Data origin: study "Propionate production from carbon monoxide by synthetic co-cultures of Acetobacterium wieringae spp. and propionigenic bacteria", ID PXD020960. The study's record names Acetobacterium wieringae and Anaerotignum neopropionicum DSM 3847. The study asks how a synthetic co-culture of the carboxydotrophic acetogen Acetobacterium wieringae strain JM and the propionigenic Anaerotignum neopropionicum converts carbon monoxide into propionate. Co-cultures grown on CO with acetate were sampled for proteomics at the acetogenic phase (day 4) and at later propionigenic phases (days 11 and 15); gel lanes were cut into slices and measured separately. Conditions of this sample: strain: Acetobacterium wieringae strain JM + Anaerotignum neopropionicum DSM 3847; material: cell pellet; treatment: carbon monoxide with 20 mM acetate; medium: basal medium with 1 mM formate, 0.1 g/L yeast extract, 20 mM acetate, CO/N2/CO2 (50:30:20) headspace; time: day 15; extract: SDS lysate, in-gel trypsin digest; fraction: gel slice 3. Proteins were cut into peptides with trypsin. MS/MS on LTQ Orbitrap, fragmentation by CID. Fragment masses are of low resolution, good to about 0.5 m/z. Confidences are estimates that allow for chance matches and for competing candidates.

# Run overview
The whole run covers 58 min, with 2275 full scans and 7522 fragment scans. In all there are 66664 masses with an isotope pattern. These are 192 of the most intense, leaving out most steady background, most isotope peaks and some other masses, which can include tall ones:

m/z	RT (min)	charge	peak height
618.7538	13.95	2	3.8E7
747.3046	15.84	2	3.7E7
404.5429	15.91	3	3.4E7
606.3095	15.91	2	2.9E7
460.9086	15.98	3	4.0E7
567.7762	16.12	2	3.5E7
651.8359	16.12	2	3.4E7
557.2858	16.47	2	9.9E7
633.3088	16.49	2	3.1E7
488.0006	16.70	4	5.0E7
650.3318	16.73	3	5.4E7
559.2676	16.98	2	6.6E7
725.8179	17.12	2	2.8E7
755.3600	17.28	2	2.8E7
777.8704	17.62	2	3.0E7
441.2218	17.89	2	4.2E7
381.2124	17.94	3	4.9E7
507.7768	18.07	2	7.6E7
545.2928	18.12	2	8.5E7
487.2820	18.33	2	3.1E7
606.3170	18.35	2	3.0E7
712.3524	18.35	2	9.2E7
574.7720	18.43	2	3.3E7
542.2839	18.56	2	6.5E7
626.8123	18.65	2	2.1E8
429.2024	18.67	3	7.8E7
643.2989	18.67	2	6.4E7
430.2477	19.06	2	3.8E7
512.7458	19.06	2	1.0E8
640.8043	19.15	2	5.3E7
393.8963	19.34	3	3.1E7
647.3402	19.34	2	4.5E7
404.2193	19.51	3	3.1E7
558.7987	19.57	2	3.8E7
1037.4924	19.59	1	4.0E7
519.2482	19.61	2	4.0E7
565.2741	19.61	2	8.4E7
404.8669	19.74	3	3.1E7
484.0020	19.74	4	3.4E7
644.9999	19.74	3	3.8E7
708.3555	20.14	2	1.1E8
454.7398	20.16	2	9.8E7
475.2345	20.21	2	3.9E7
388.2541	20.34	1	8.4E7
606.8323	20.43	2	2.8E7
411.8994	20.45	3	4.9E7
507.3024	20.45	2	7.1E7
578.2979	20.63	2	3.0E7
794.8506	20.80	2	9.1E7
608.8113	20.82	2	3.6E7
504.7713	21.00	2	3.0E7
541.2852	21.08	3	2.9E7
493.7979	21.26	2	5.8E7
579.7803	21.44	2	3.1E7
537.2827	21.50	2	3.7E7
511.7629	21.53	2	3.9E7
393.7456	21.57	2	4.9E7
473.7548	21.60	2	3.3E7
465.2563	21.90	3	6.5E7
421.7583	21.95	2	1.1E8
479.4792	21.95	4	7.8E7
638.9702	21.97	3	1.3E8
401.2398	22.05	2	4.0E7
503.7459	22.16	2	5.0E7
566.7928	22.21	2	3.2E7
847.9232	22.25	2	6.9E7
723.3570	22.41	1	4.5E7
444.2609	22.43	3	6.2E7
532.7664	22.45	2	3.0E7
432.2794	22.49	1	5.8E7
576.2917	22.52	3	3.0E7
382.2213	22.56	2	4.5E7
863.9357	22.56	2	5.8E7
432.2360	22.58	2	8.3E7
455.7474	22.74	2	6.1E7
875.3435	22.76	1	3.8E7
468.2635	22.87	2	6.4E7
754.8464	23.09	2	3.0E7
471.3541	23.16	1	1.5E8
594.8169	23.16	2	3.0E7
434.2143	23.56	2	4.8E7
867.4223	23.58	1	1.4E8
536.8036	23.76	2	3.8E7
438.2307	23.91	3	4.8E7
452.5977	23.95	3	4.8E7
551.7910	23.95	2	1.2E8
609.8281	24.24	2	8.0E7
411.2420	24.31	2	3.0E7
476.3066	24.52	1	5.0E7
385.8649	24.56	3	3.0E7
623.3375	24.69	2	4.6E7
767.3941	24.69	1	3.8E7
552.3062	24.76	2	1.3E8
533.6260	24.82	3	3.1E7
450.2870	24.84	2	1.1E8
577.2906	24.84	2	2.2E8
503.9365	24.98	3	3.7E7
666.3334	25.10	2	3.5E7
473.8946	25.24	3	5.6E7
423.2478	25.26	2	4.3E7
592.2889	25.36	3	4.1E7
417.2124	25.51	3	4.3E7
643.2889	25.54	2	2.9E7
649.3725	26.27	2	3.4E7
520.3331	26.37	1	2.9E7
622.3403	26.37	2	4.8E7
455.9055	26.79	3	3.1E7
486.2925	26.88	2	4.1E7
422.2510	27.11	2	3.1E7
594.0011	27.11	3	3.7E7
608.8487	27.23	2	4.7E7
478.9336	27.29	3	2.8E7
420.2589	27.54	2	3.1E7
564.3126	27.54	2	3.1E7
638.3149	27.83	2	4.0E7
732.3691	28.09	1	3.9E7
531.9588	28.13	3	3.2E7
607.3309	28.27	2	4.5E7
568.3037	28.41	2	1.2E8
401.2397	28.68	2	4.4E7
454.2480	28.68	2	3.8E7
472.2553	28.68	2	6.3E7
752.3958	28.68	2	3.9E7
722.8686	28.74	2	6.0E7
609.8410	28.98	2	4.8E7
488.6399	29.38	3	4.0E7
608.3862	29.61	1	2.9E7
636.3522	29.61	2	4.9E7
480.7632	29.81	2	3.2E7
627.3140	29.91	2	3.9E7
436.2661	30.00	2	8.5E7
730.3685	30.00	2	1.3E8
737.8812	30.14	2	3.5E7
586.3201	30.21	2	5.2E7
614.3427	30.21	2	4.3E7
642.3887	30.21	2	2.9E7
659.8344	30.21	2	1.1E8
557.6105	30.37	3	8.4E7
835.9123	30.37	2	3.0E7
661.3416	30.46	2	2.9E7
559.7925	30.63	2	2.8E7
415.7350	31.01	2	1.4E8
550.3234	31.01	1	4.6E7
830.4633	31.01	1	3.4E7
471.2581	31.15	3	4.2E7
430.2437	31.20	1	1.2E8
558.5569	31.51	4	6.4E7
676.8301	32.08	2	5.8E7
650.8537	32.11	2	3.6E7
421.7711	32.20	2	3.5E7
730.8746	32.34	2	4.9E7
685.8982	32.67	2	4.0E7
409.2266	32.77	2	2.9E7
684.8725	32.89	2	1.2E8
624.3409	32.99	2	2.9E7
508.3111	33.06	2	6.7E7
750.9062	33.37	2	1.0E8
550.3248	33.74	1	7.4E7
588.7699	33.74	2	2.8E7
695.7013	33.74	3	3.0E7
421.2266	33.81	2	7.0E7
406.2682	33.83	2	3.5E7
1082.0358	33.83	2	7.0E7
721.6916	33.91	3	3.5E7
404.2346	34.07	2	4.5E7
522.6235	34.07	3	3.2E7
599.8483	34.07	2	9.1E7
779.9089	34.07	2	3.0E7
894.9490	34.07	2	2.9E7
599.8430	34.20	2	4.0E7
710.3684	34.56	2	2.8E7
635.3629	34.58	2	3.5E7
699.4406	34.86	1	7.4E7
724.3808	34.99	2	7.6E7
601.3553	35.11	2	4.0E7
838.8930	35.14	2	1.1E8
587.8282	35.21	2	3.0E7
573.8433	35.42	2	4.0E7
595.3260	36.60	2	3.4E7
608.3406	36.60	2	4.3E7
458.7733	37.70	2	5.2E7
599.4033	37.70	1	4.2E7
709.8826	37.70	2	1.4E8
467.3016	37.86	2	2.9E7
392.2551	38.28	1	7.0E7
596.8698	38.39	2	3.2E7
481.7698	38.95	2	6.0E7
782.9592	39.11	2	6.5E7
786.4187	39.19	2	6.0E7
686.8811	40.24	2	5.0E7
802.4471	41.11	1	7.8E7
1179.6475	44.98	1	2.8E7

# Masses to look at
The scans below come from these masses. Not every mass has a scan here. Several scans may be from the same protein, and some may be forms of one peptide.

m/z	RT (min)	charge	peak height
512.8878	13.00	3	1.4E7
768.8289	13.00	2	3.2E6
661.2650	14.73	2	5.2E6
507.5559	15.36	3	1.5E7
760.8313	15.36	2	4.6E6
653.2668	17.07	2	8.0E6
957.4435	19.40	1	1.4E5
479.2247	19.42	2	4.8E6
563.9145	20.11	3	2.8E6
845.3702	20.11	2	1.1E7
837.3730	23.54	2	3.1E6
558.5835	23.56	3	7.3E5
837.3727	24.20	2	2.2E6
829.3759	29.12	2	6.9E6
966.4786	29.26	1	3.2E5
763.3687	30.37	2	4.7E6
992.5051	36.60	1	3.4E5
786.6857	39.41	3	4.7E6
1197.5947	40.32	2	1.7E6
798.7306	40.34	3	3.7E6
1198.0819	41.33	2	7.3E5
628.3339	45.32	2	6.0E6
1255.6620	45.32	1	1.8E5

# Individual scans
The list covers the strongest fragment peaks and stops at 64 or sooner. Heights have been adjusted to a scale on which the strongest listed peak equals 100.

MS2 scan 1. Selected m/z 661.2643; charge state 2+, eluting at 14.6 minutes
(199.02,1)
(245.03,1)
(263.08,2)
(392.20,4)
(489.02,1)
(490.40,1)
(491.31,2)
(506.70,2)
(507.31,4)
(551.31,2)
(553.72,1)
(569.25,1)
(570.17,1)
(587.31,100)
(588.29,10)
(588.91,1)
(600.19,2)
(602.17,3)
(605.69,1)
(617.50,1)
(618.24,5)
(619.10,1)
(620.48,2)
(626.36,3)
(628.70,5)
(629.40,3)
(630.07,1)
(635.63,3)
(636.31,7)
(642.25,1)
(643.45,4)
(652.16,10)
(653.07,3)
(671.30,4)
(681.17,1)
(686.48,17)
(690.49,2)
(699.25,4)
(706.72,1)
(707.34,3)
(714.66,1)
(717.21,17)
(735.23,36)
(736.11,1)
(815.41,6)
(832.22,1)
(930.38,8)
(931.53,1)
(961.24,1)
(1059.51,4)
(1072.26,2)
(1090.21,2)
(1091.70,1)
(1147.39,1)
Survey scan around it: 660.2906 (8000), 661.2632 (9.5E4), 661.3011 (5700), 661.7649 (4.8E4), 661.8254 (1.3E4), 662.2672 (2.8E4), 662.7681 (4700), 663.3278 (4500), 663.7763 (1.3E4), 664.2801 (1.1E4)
Leading candidate: M[Oxidation]DEDEVPEEGR
Certainty: 99%
Also possible: n/a
Protein: Capsid protein (CLNEO_07230, A0A136WGA8, Anaerotignum neopropionicum)
Identified fragments:
| m/z | ion |
|---|---|
| 587.31 | y5 |
| 686.48 | y6 |
| 815.41 | y7 |
| 930.38 | y8 |
| 1059.51 | y9 |
| 263.08 | b2 |
| 392.20 | b3 |
| 507.31 | b4 |
| 636.31 | b5 |
| 735.23 | b6 |
| 618.24 | b5-18 |
| 717.21 | b6-18 |
| 1072.26 | b9-18 |
| 707.34 | a6 |
| 652.16 | parent-18^2+ |
| 588.29 | y5 M+1 |
| 619.10 | b5-18 M+1 |
| 736.11 | b6 M+1 |
| 931.53 | y8 M+1 |

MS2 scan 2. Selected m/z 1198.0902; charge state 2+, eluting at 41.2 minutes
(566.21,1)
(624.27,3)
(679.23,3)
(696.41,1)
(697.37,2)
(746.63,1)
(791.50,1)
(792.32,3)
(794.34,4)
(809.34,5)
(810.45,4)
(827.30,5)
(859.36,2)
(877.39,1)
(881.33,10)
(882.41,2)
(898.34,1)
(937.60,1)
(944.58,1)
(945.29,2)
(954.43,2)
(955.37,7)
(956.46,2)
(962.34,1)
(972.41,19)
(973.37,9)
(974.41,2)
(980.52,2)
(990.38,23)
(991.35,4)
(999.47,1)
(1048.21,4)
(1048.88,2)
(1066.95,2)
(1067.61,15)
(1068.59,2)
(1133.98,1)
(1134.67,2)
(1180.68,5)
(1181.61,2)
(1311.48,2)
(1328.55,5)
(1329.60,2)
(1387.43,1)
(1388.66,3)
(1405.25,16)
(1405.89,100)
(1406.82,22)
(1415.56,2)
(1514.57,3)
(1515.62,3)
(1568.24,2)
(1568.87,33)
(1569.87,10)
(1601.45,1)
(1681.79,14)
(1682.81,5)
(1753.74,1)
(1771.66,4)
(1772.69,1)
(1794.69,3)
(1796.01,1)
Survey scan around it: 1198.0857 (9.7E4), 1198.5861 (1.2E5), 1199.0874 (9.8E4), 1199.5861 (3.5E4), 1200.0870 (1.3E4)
Leading candidate: AGGN[Deamidated]GNEILYPQISVSGLGNYDR
Certainty: 75%
Also possible: AGGNGN[Deamidated]EILYPQISVSGLGNYDR (15%)
Localization is not certain.
Protein: Capsid protein (CLNEO_07230, A0A136WGA8, Anaerotignum neopropionicum)
Identified fragments, assuming the first:
| m/z | ion |
|---|---|
| 624.27 | y5 |
| 794.34 | y7 |
| 881.33 | y8 |
| 980.52 | y9 |
| 1067.61 | y10 |
| 1180.68 | y11 |
| 1405.89 | y13 |
| 1568.87 | y14 |
| 1681.79 | y15 |
| 1794.69 | y16 |
| 1048.21 | y19^2+ |
| 827.30 | b9 |
| 990.38 | b10 |
| 1328.55 | b13 |
| 1415.56 | b14 |
| 1514.57 | b15 |
| 1771.66 | b18 |
| 1388.66 | y13-17 |
| 697.37 | b8-17 |
| 809.34 | b9-18 |
| 972.41 | b10-18 |
| 1311.48 | b13-17 |
| 882.41 | y8 M+1 |
| 991.35 | b10 M+1 |
| 1068.59 | y10 M+1 |
| 1181.61 | y11 M+1 |
| 1329.60 | b13 M+1 |
| 1406.82 | y13 M+1 |
| 1515.62 | b15 M+1 |
| 1569.87 | y14 M+1 |
| 1682.81 | y15 M+1 |
| 1772.69 | b18 M+1 |

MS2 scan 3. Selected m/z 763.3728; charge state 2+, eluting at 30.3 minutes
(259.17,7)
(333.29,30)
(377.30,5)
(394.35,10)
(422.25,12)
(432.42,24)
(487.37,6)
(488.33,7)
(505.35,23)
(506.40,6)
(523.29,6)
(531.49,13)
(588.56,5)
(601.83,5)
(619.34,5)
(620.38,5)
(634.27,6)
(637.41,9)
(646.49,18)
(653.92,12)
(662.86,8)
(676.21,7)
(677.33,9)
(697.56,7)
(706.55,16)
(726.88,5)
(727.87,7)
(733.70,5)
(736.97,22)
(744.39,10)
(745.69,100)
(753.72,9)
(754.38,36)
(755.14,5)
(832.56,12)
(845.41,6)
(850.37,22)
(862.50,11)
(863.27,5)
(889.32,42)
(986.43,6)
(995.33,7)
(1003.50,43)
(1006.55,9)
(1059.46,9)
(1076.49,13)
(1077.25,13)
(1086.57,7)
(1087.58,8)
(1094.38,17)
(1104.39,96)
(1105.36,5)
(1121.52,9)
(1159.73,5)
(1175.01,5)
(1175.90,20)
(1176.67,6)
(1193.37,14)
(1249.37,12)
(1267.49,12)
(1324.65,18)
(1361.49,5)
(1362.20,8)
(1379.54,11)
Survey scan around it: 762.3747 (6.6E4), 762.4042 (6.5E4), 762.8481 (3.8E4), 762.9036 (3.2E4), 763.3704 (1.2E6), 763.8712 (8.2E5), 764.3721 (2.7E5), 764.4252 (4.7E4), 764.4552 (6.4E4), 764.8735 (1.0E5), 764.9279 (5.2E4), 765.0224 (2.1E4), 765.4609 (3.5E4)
Leading candidate: NSGYTNGSVDVVWK
Certainty: 99%
Also possible: n/a
Protein: Capsid protein (CLNEO_07230, A0A136WGA8, Anaerotignum neopropionicum)
Identified fragments:
| m/z | ion |
|---|---|
| 333.29 | y2 |
| 432.42 | y3 |
| 531.49 | y4 |
| 646.49 | y5 |
| 745.69 | y6 |
| 832.56 | y7 |
| 889.32 | y8 |
| 1003.50 | y9 |
| 1104.39 | y10 |
| 1267.49 | y11 |
| 634.27 | y11^2+ |
| 1324.65 | y12 |
| 662.86 | y12^2+ |
| 706.55 | y13^2+ |
| 259.17 | b3 |
| 422.25 | b4 |
| 523.29 | b5 |
| 637.41 | b6 |
| 995.33 | b10 |
| 1094.38 | b11 |
| 1193.37 | b12 |
| 1379.54 | b13 |
| 986.43 | y9-17 |
| 1086.57 | y10-18 |
| 1087.58 | y10-17 |
| 653.92 | y12-18^2+ |
| 505.35 | b5-18 |
| 619.34 | b6-18 |
| 620.38 | b6-17 |
| 676.21 | b7-18 |
| 677.33 | b7-17 |
| 862.50 | b9-18 |
| 1076.49 | b11-18 |
| 1361.49 | b13-18 |
| 394.35 | a4 |
| 754.38 | parent-18^2+ |
| 506.40 | b5-18 M+1 |
| 1105.36 | y10 M+1 |

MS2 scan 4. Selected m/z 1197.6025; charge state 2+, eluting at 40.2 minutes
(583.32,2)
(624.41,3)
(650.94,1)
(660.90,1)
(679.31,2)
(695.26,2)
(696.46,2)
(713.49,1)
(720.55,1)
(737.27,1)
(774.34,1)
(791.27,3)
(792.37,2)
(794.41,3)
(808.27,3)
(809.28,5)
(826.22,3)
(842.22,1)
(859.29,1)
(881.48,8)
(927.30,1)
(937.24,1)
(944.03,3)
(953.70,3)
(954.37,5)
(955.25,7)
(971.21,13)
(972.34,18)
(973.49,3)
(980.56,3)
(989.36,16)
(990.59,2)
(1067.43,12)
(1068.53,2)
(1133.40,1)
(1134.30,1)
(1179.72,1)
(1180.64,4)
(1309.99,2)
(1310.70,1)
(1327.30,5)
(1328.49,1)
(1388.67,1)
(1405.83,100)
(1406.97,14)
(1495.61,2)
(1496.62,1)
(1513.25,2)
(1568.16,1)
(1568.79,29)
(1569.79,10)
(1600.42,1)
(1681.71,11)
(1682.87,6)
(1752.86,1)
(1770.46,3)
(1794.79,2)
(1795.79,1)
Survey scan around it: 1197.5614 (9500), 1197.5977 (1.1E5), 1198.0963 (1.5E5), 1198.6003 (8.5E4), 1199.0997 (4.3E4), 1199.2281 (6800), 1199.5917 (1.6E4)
Leading candidate: AGGNGNEILYPQISVSGLGNYDR
Certainty: 90%
Also possible: n/a
Protein: Capsid protein (CLNEO_07230, A0A136WGA8, Anaerotignum neopropionicum)
Identified fragments:
| m/z | ion |
|---|---|
| 624.41 | y5 |
| 794.41 | y7 |
| 881.48 | y8 |
| 980.56 | y9 |
| 1067.43 | y10 |
| 1180.64 | y11 |
| 1405.83 | y13 |
| 1568.79 | y14 |
| 1681.71 | y15 |
| 1794.79 | y16 |
| 826.22 | b9 |
| 989.36 | b10 |
| 953.70 | y17-18^2+ |
| 583.32 | b7-17 |
| 695.26 | b8-18 |
| 808.27 | b9-18 |
| 809.28 | b9-17 |
| 971.21 | b10-18 |
| 972.34 | b10-17 |
| 973.49 | b10-17 M+1 |
| 1406.97 | y13 M+1 |
| 1569.79 | y14 M+1 |
| 1682.87 | y15 M+1 |
| 1795.79 | y16 M+1 |

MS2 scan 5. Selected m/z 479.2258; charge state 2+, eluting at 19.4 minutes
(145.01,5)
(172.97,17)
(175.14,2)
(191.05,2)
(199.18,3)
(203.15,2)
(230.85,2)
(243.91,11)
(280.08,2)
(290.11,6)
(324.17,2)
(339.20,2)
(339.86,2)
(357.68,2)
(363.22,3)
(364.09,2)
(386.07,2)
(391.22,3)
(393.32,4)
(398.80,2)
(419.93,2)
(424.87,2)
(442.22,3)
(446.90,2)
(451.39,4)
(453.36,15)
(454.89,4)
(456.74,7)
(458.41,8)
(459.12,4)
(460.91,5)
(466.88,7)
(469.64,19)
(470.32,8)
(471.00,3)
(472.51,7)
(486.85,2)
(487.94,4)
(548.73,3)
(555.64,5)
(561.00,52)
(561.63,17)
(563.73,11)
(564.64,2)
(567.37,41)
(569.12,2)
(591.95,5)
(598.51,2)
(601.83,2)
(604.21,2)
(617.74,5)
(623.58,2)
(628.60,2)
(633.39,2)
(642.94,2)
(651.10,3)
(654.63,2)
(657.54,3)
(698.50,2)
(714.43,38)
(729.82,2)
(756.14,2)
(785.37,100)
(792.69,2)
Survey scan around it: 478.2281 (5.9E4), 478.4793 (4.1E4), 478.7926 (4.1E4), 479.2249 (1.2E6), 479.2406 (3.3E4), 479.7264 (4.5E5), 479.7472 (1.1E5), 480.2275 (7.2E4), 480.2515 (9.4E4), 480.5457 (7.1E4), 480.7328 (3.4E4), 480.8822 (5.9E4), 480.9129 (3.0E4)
Leading candidate: TAAFNYDR
Certainty: 99%
Also possible: n/a
Protein: Capsid protein (CLNEO_07230, A0A136WGA8, Anaerotignum neopropionicum)
Identified fragments:
| m/z | ion |
|---|---|
| 290.11 | y2 |
| 453.36 | y3 |
| 567.37 | y4 |
| 714.43 | y5 |
| 785.37 | y6 |
| 172.97 | b2 |
| 243.91 | b3 |
| 391.22 | b4 |
| 145.01 | a2 |
| 470.32 | parent-18^2+ |

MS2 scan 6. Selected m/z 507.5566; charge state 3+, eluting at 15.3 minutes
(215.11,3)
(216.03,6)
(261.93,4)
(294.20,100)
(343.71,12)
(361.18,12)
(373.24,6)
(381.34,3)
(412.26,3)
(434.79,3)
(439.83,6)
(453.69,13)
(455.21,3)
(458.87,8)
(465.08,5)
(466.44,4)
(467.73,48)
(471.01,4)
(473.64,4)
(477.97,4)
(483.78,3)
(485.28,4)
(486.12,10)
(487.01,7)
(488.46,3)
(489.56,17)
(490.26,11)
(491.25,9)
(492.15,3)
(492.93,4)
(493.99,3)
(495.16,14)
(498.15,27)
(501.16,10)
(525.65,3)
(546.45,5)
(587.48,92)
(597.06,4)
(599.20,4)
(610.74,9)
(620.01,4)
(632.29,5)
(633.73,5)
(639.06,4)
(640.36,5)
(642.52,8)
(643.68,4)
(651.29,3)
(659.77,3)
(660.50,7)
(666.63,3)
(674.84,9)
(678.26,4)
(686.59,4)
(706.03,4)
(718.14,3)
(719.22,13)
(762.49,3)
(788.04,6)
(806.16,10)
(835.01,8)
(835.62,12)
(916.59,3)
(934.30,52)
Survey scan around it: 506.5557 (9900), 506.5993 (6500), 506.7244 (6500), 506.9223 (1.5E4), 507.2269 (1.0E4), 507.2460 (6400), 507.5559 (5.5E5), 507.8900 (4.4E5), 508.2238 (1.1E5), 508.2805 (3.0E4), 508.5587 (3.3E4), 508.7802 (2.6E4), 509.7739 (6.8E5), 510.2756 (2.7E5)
Leading candidate: SKMDEDEVPEEGR
Certainty: 99%
Also possible: n/a
Protein: Capsid protein (CLNEO_07230, A0A136WGA8, Anaerotignum neopropionicum)
Identified fragments:
| m/z | ion |
|---|---|
| 361.18 | y3 |
| 490.26 | y4 |
| 587.48 | y5 |
| 294.20 | y5^2+ |
| 343.71 | y6^2+ |
| 216.03 | b2 |
| 934.30 | b8 |
| 467.73 | b8^2+ |
| 458.87 | b8-18^2+ |

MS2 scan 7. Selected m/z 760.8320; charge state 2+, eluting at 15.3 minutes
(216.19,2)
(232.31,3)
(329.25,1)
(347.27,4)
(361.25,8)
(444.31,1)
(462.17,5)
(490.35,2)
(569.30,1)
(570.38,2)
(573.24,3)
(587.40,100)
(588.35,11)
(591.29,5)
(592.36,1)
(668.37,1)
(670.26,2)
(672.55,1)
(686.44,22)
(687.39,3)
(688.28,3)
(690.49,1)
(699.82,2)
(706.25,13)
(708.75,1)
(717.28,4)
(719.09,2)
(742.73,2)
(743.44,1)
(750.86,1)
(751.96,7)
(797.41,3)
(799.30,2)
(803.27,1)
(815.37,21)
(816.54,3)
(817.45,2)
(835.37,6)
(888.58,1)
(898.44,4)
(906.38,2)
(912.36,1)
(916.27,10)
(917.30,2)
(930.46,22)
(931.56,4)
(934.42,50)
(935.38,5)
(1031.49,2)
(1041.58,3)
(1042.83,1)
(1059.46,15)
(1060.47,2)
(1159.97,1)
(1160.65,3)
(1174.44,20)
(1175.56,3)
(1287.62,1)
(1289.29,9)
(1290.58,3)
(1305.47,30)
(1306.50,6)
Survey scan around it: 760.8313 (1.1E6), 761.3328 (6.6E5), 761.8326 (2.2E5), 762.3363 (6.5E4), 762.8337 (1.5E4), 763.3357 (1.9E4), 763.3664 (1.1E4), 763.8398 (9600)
The same neutral mass as scan 6, at another charge and at about the same time. The peaks in common include scan 6's b8, y3, y4 and y5.
Leading candidate: SKMDEDEVPEEGR
Certainty: 99%
Also possible: n/a
Protein: Capsid protein (CLNEO_07230, A0A136WGA8, Anaerotignum neopropionicum)
Identified fragments:
| m/z | ion |
|---|---|
| 232.31 | y2 |
| 361.25 | y3 |
| 490.35 | y4 |
| 587.40 | y5 |
| 686.44 | y6 |
| 815.37 | y7 |
| 930.46 | y8 |
| 1059.46 | y9 |
| 1174.44 | y10 |
| 1305.47 | y11 |
| 717.28 | y12^2+ |
| 347.27 | b3 |
| 462.17 | b4 |
| 591.29 | b5 |
| 706.25 | b6 |
| 835.37 | b7 |
| 934.42 | b8 |
| 1031.49 | b9 |
| 1160.65 | b10 |
| 1289.29 | b11 |
| 570.38 | y5-17 |
| 797.41 | y7-18 |
| 1041.58 | y9-18 |
| 573.24 | b5-18 |
| 688.28 | b6-18 |
| 916.27 | b8-18 |
| 751.96 | parent-18^2+ |
| 588.35 | y5 M+1 |
| 592.36 | b5 M+1 |
| 687.39 | y6 M+1 |
| 816.54 | y7 M+1 |
| 931.56 | y8 M+1 |
| 935.38 | b8 M+1 |
| 1060.47 | y9 M+1 |
| 1175.56 | y10 M+1 |
| 1306.50 | y11 M+1 |

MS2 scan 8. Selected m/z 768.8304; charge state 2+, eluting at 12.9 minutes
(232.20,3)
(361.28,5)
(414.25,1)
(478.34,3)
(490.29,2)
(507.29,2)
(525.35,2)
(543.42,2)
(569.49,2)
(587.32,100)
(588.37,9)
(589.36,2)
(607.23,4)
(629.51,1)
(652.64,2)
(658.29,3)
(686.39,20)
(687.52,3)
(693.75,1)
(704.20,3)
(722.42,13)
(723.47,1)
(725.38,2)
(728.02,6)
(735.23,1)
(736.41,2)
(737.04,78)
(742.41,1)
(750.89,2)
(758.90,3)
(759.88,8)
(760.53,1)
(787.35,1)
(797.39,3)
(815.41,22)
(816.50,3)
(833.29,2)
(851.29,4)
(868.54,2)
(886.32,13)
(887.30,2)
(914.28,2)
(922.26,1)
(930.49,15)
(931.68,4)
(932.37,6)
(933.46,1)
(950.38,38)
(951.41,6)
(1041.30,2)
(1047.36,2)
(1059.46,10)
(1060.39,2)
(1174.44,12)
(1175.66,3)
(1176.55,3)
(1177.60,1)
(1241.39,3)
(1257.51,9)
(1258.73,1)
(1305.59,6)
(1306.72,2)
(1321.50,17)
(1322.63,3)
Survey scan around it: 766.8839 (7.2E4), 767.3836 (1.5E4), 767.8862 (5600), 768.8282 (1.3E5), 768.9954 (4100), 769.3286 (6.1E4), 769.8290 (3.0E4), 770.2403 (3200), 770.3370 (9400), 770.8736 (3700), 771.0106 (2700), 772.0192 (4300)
Compared with scan 7, the neutral mass is about 16.00 Da heavier. Shared peaks include scan 7's y3, y4, y5, y6, y7, y8, y9 and y10. Shifted by that mass: scan 7's b4 to 478.34, b5 to 607.23, b6 to 722.42, b7 to 851.29, b8 to 950.38.
Leading candidate: SKM[Oxidation]DEDEVPEEGR
Certainty: 99%
Also possible: n/a
Protein: Capsid protein (CLNEO_07230, A0A136WGA8, Anaerotignum neopropionicum)
Identified fragments:
| m/z | ion |
|---|---|
| 232.20 | y2 |
| 361.28 | y3 |
| 490.29 | y4 |
| 587.32 | y5 |
| 686.39 | y6 |
| 815.41 | y7 |
| 930.49 | y8 |
| 1059.46 | y9 |
| 1174.44 | y10 |
| 1321.50 | y11 |
| 725.38 | y12^2+ |
| 478.34 | b4 |
| 607.23 | b5 |
| 722.42 | b6 |
| 851.29 | b7 |
| 950.38 | b8 |
| 1176.55 | b10 |
| 1305.59 | b11 |
| 797.39 | y7-18 |
| 704.20 | b6-18 |
| 833.29 | b7-18 |
| 932.37 | b8-18 |
| 759.88 | parent-18^2+ |
| 588.37 | y5 M+1 |
| 687.52 | y6 M+1 |
| 723.47 | b6 M+1 |
| 816.50 | y7 M+1 |
| 931.68 | y8 M+1 |
| 951.41 | b8 M+1 |
| 1060.39 | y9 M+1 |
| 1177.60 | b10 M+1 |
| 1306.72 | b11 M+1 |
| 1322.63 | y11 M+1 |

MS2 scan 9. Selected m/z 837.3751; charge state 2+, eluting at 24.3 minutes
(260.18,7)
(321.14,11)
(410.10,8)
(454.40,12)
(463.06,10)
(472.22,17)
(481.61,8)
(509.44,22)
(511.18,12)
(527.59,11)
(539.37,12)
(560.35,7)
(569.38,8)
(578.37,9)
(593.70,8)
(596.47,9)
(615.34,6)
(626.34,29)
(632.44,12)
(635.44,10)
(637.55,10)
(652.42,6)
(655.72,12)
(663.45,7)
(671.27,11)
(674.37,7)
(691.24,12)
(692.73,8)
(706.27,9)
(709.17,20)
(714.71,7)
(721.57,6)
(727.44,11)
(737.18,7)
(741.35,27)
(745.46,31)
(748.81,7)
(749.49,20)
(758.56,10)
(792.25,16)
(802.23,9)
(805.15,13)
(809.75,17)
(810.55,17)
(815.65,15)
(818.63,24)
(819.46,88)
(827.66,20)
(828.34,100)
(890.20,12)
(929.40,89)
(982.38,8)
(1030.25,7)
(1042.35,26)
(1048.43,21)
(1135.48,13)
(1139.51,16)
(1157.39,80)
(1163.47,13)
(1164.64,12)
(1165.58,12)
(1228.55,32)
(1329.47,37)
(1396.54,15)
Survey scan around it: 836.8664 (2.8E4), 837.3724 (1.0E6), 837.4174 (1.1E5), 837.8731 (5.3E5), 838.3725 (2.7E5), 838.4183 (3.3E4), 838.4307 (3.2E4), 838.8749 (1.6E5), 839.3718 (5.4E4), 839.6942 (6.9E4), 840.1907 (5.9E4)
Leading candidate: SASVTADLTSDSNM[Oxidation]MK
Certainty: 75%
Also possible: SASVTADLTSDSNMM[Oxidation]K (25%)
Localization is not certain.
Protein: Capsid protein (CLNEO_07230, A0A136WGA8, Anaerotignum neopropionicum)
Identified fragments, assuming the first:
| m/z | ion |
|---|---|
| 539.37 | y4 |
| 626.34 | y5 |
| 741.35 | y6 |
| 929.40 | y8 |
| 1042.35 | y9 |
| 1157.39 | y10 |
| 1228.55 | y11 |
| 1329.47 | y12 |
| 714.71 | y13^2+ |
| 758.56 | y14^2+ |
| 632.44 | b7 |
| 745.46 | b8 |
| 1048.43 | b11 |
| 1135.48 | b12 |
| 1396.54 | b14 |
| 260.18 | y2-18 |
| 1139.51 | y10-18 |
| 727.44 | b8-18 |

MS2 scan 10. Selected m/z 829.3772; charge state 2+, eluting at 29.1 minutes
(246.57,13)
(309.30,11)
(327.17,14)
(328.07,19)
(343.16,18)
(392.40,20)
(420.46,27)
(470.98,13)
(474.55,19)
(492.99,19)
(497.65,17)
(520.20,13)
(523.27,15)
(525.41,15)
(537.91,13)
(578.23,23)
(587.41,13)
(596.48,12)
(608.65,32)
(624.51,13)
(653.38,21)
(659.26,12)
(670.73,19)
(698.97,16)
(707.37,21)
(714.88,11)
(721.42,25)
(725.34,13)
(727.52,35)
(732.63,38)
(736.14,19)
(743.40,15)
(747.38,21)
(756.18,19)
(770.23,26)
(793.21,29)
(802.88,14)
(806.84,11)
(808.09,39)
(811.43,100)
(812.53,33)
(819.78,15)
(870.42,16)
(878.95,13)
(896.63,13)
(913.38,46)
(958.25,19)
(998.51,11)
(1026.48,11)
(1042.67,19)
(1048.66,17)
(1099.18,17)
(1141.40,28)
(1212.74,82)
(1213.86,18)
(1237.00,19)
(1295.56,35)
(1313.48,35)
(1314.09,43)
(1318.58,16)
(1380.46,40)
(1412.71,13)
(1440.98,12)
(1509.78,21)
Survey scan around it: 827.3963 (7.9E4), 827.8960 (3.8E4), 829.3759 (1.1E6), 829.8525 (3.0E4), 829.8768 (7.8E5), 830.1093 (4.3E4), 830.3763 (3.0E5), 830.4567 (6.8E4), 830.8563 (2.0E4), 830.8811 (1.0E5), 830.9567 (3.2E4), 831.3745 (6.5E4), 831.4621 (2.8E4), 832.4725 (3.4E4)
Leading candidate: SASVTADLTSDSNMMK
Certainty: 99%
Also possible: n/a
Protein: Capsid protein (CLNEO_07230, A0A136WGA8, Anaerotignum neopropionicum)
Identified fragments:
| m/z | ion |
|---|---|
| 523.27 | y4 |
| 725.34 | y6 |
| 913.38 | y8 |
| 1026.48 | y9 |
| 1141.40 | y10 |
| 1212.74 | y11 |
| 1313.48 | y12 |
| 1412.71 | y13 |
| 1380.46 | b14 |
| 327.17 | b4-18 |
| 1213.86 | y11 M+1 |

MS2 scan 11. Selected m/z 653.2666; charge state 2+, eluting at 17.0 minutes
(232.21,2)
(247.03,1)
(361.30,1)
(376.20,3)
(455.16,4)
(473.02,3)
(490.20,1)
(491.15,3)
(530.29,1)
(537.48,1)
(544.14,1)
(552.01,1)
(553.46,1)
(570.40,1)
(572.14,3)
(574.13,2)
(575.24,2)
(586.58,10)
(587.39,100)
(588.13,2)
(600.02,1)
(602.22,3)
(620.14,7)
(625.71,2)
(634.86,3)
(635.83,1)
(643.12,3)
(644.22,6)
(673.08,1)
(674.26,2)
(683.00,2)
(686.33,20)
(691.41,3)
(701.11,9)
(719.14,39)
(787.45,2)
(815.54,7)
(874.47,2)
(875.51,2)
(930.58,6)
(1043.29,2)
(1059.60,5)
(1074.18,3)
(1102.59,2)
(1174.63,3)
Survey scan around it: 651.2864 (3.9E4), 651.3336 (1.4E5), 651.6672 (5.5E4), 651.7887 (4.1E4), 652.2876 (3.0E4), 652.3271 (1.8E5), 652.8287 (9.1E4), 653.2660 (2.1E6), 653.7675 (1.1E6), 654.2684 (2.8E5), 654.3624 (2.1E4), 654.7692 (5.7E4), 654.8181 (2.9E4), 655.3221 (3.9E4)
Compared with scan 1, the neutral mass is about 16.00 Da lighter. The peaks in common include scan 1's y5, y6, y7, y8 and y9. Shifted by that mass: that scan's b3 to 376.20, b4 to 491.15, b5 to 620.14, b6 to 719.14.
Leading candidate: MDEDEVPEEGR
Certainty: 99%
Also possible: n/a
Protein: Capsid protein (CLNEO_07230, A0A136WGA8, Anaerotignum neopropionicum)
Identified fragments:
| m/z | ion |
|---|---|
| 232.21 | y2 |
| 361.30 | y3 |
| 587.39 | y5 |
| 686.33 | y6 |
| 815.54 | y7 |
| 930.58 | y8 |
| 1059.60 | y9 |
| 1174.63 | y10 |
| 376.20 | b3 |
| 491.15 | b4 |
| 620.14 | b5 |
| 719.14 | b6 |
| 602.22 | b5-18 |
| 701.11 | b6-18 |
| 691.41 | a6 |

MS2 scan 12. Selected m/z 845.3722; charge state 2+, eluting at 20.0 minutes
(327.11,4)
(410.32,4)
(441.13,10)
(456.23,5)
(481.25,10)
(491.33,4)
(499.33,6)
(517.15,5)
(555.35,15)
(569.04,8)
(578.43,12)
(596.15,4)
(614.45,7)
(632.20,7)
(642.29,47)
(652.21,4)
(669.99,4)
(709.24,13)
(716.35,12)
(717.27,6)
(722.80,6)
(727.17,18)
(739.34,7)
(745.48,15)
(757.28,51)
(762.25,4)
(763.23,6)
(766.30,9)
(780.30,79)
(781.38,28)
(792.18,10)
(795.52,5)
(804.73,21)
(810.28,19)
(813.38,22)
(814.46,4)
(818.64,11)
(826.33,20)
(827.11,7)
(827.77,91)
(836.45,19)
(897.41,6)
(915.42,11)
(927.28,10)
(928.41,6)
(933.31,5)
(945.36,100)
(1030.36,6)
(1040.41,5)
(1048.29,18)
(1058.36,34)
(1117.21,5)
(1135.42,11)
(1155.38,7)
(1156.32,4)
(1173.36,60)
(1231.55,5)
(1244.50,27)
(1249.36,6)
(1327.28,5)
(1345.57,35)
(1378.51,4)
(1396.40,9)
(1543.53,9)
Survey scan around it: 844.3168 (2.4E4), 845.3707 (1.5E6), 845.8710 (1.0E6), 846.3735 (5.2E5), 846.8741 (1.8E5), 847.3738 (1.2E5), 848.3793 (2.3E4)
Against scan 10, this peptide measures about 31.99 Da heavier. Shifted by that mass: scan 10's y4 to 555.35, y6 to 757.28, y8 to 945.36, y9 to 1058.36, y10 to 1173.36.
Leading candidate: SASVTADLTSDSNM[Oxidation]M[Oxidation]K
Certainty: 99%
Also possible: n/a
Protein: Capsid protein (CLNEO_07230, A0A136WGA8, Anaerotignum neopropionicum)
Identified fragments:
| m/z | ion |
|---|---|
| 441.13 | y3 |
| 555.35 | y4 |
| 642.29 | y5 |
| 757.28 | y6 |
| 945.36 | y8 |
| 1058.36 | y9 |
| 1173.36 | y10 |
| 1244.50 | y11 |
| 1345.57 | y12 |
| 722.80 | y13^2+ |
| 766.30 | y14^2+ |
| 517.15 | b6 |
| 632.20 | b7 |
| 745.48 | b8 |
| 933.31 | b10 |
| 1048.29 | b11 |
| 1135.42 | b12 |
| 1249.36 | b13 |
| 1396.40 | b14 |
| 1543.53 | b15 |
| 739.34 | y6-18 |
| 826.33 | y7-18 |
| 927.28 | y8-18 |
| 1040.41 | y9-18 |
| 1155.38 | y10-18 |
| 578.43 | y10-18^2+ |
| 327.11 | b4-18 |
| 499.33 | b6-18 |
| 727.17 | b8-18 |
| 915.42 | b10-18 |
| 1030.36 | b11-18 |
| 1231.55 | b13-18 |
| 1378.51 | b14-18 |
| 836.45 | parent-18^2+ |
| 1156.32 | y10-18 M+1 |

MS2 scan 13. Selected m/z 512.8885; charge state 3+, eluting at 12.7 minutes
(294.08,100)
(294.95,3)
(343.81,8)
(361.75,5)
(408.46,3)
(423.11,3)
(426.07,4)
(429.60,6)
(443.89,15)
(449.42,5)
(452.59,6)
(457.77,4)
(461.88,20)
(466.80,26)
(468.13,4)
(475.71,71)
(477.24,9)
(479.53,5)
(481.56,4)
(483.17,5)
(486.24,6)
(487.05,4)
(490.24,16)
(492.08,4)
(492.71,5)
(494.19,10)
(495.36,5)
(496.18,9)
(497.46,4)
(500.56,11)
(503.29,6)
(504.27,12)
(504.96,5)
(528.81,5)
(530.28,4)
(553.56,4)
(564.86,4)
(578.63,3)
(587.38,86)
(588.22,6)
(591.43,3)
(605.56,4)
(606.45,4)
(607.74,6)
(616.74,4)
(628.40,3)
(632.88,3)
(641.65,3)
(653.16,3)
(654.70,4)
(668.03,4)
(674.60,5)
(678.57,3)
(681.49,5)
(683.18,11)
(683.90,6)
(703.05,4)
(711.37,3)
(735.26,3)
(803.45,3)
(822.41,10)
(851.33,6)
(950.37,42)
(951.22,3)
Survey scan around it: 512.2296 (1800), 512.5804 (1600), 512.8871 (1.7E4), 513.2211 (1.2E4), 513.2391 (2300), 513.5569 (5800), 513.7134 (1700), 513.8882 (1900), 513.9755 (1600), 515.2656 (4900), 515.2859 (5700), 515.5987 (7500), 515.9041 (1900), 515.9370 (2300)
Same neutral mass as scan 8, in a different charge state and at about the same time. The peaks in common include scan 8's b7, b8, y4 and y5.
Leading candidate: SKM[Oxidation]DEDEVPEEGR
Certainty: 99%
Also possible: n/a
Protein: Capsid protein (CLNEO_07230, A0A136WGA8, Anaerotignum neopropionicum)
Identified fragments:
| m/z | ion |
|---|---|
| 490.24 | y4 |
| 587.38 | y5 |
| 294.08 | y5^2+ |
| 343.81 | y6^2+ |
| 530.28 | y9^2+ |
| 851.33 | b7 |
| 950.37 | b8 |
| 475.71 | b8^2+ |
| 466.80 | b8-18^2+ |
| 588.22 | y5 M+1 |
| 951.22 | b8 M+1 |

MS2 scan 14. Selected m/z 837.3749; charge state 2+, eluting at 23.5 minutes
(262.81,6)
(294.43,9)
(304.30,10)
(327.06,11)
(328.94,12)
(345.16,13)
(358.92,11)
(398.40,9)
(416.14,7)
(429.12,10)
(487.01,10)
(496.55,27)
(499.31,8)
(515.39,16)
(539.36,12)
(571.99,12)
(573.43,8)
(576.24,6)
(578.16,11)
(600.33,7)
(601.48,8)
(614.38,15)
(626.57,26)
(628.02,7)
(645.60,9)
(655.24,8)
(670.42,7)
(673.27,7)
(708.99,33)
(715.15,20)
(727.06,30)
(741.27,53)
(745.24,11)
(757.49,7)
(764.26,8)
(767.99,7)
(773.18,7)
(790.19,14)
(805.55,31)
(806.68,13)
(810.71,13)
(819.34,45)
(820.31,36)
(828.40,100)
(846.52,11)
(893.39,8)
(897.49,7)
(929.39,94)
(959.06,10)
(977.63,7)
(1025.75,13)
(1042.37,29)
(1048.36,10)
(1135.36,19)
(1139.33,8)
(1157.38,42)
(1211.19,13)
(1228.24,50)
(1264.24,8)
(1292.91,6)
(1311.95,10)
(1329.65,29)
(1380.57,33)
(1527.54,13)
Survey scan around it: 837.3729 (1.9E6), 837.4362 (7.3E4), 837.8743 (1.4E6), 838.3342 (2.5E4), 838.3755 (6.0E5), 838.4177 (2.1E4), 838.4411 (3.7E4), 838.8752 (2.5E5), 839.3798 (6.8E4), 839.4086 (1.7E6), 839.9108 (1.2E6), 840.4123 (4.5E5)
Compared with scan 12, this peptide measures about 15.99 Da lighter. Shared peaks include scan 12's b8, b11 and b12. Shifted by that mass: scan 12's b14 to 1380.57, b15 to 1527.54, y4 to 539.36, y6 to 741.27, y8 to 929.39.
Leading candidate: SASVTADLTSDSNMM[Oxidation]K
Certainty: 85%
Also possible: SASVTADLTSDSNM[Oxidation]MK (15%)
Localization is not certain.
Protein: Capsid protein (CLNEO_07230, A0A136WGA8, Anaerotignum neopropionicum)
Identified fragments, assuming the first:
| m/z | ion |
|---|---|
| 539.36 | y4 |
| 741.27 | y6 |
| 929.39 | y8 |
| 1042.37 | y9 |
| 1157.38 | y10 |
| 1228.24 | y11 |
| 1329.65 | y12 |
| 715.15 | y13^2+ |
| 345.16 | b4 |
| 745.24 | b8 |
| 846.52 | b9 |
| 1048.36 | b11 |
| 1135.36 | b12 |
| 1380.57 | b14 |
| 1527.54 | b15 |
| 1139.33 | y10-18 |
| 327.06 | b4-18 |
| 499.31 | b6-18 |
| 614.38 | b7-18 |

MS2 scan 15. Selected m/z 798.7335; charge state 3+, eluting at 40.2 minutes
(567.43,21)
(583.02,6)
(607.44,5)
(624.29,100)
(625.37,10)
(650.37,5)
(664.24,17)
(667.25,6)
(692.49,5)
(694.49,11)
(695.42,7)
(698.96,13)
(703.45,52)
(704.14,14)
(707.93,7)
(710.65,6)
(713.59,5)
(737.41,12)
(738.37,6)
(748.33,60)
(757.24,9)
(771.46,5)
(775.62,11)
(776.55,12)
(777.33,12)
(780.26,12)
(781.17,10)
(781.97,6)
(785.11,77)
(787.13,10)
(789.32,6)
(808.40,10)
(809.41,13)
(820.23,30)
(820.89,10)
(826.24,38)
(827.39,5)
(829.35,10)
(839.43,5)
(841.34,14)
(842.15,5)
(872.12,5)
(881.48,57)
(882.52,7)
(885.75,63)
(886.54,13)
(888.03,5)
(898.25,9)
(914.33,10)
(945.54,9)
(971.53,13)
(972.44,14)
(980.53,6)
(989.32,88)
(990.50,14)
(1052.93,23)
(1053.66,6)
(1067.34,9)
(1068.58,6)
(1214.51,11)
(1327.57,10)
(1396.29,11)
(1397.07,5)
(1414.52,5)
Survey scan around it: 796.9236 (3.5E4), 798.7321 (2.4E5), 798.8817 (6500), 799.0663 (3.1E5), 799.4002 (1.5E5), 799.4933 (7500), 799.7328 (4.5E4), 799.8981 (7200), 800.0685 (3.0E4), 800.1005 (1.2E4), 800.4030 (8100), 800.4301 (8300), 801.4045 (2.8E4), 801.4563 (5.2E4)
The same neutral mass as scan 4, in a different charge state and at about the same time. The peaks in common include scan 4's b9, b10, y5, y8, y9 and y10.
Leading candidate: AGGNGNEILYPQISVSGLGNYDR
Certainty: 99%
Also possible: n/a
Protein: Capsid protein (CLNEO_07230, A0A136WGA8, Anaerotignum neopropionicum)
Identified fragments:
| m/z | ion |
|---|---|
| 567.43 | y4 |
| 624.29 | y5 |
| 737.41 | y6 |
| 881.48 | y8 |
| 980.53 | y9 |
| 1067.34 | y10 |
| 703.45 | y13^2+ |
| 785.11 | y14^2+ |
| 841.34 | y15^2+ |
| 898.25 | y16^2+ |
| 826.24 | b9 |
| 989.32 | b10 |
| 1214.51 | b12 |
| 1327.57 | b13 |
| 664.24 | b13^2+ |
| 707.93 | b14^2+ |
| 829.35 | b17^2+ |
| 885.75 | b18^2+ |
| 1052.93 | b21^2+ |
| 777.33 | y7-17 |
| 694.49 | y13-18^2+ |
| 808.40 | b9-18 |
| 809.41 | b9-17 |
| 972.44 | b10-17 |
| 698.96 | b14-18^2+ |
| 748.33 | b15-18^2+ |
| 971.53 | b20^2+ or b10-18 |
| 625.37 | y5 M+1 |
| 738.37 | y6 M+1 |
| 827.39 | b9 M+1 |
| 882.52 | y8 M+1 |
| 990.50 | b10 M+1 |

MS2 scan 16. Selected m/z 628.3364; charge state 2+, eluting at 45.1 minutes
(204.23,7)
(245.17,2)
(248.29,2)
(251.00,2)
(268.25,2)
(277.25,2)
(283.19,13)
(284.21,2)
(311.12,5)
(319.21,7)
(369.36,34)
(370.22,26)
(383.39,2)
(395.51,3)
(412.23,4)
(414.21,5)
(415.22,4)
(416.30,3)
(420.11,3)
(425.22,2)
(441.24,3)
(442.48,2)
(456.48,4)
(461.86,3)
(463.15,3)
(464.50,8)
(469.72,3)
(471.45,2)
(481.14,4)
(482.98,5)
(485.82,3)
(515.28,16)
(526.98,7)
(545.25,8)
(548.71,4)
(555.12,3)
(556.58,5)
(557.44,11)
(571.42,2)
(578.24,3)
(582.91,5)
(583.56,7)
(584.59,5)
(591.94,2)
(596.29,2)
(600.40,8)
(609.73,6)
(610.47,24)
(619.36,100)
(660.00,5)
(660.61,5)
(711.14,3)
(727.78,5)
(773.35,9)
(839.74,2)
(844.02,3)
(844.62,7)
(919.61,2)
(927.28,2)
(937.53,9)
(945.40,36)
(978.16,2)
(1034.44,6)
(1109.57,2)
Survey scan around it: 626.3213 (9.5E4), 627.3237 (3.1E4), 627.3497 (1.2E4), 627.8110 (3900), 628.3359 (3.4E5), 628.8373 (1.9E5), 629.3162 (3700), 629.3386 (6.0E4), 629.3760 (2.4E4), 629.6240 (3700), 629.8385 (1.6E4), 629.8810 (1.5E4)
Leading candidate: FYTAIDLLDGK
Certainty: 99%
Also possible: n/a
Protein: Capsid protein (CLNEO_07230, A0A136WGA8, Anaerotignum neopropionicum)
Identified fragments:
| m/z | ion |
|---|---|
| 204.23 | y2 |
| 319.21 | y3 |
| 545.25 | y5 |
| 773.35 | y7 |
| 945.40 | y9 |
| 311.12 | b2 |
| 412.23 | b3 |
| 596.29 | b5 |
| 937.53 | b8 |
| 1109.57 | b10 |
| 578.24 | b5-18 |
| 919.61 | b8-18 |
| 1034.44 | b9-18 |
| 283.19 | a2 |
| 619.36 | parent-18^2+ |

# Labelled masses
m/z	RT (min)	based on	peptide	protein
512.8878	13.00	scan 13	SKM[Oxidation]DEDEVPEEGR	Capsid protein (A0A136WGA8)
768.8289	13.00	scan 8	SKM[Oxidation]DEDEVPEEGR	Capsid protein (A0A136WGA8)
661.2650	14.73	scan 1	M[Oxidation]DEDEVPEEGR	Capsid protein (A0A136WGA8)
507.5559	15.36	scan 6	SKMDEDEVPEEGR	Capsid protein (A0A136WGA8)
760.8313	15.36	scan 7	SKMDEDEVPEEGR	Capsid protein (A0A136WGA8)
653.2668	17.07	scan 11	MDEDEVPEEGR	Capsid protein (A0A136WGA8)
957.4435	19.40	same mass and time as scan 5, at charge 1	TAAFNYDR	Capsid protein (A0A136WGA8)
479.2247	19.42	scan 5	TAAFNYDR	Capsid protein (A0A136WGA8)
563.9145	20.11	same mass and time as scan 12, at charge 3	SASVTADLTSDSNM[Oxidation]M[Oxidation]K	Capsid protein (A0A136WGA8)
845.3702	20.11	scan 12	SASVTADLTSDSNM[Oxidation]M[Oxidation]K	Capsid protein (A0A136WGA8)
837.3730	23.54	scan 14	SASVTADLTSDSNMM[Oxidation]K (site uncertain)	Capsid protein (A0A136WGA8)
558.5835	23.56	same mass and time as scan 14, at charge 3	SASVTADLTSDSNMM[Oxidation]K (site uncertain)	Capsid protein (A0A136WGA8)
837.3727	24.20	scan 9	SASVTADLTSDSNM[Oxidation]MK (site uncertain)	Capsid protein (A0A136WGA8)
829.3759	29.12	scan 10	SASVTADLTSDSNMMK	Capsid protein (A0A136WGA8)
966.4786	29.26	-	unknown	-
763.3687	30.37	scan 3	NSGYTNGSVDVVWK	Capsid protein (A0A136WGA8)
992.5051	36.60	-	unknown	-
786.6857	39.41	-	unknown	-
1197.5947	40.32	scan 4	AGGNGNEILYPQISVSGLGNYDR	Capsid protein (A0A136WGA8)
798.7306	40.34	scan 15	AGGNGNEILYPQISVSGLGNYDR	Capsid protein (A0A136WGA8)
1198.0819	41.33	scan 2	AGGN[Deamidated]GNEILYPQISVSGLGNYDR (site uncertain)	Capsid protein (A0A136WGA8)
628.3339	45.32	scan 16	FYTAIDLLDGK	Capsid protein (A0A136WGA8)
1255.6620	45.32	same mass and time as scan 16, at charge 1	FYTAIDLLDGK	Capsid protein (A0A136WGA8)

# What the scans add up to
- Scans 1, 2, 3, 4, 5, 6, 7, 8, 9, 10, 11, 12, 13, 14, 15 and 16: 7 peptides of Capsid protein (CLNEO_07230, A0A136WGA8, Anaerotignum neopropionicum). These scans cover residues 19-79, 151-163 and 201-211 of its 288 residues.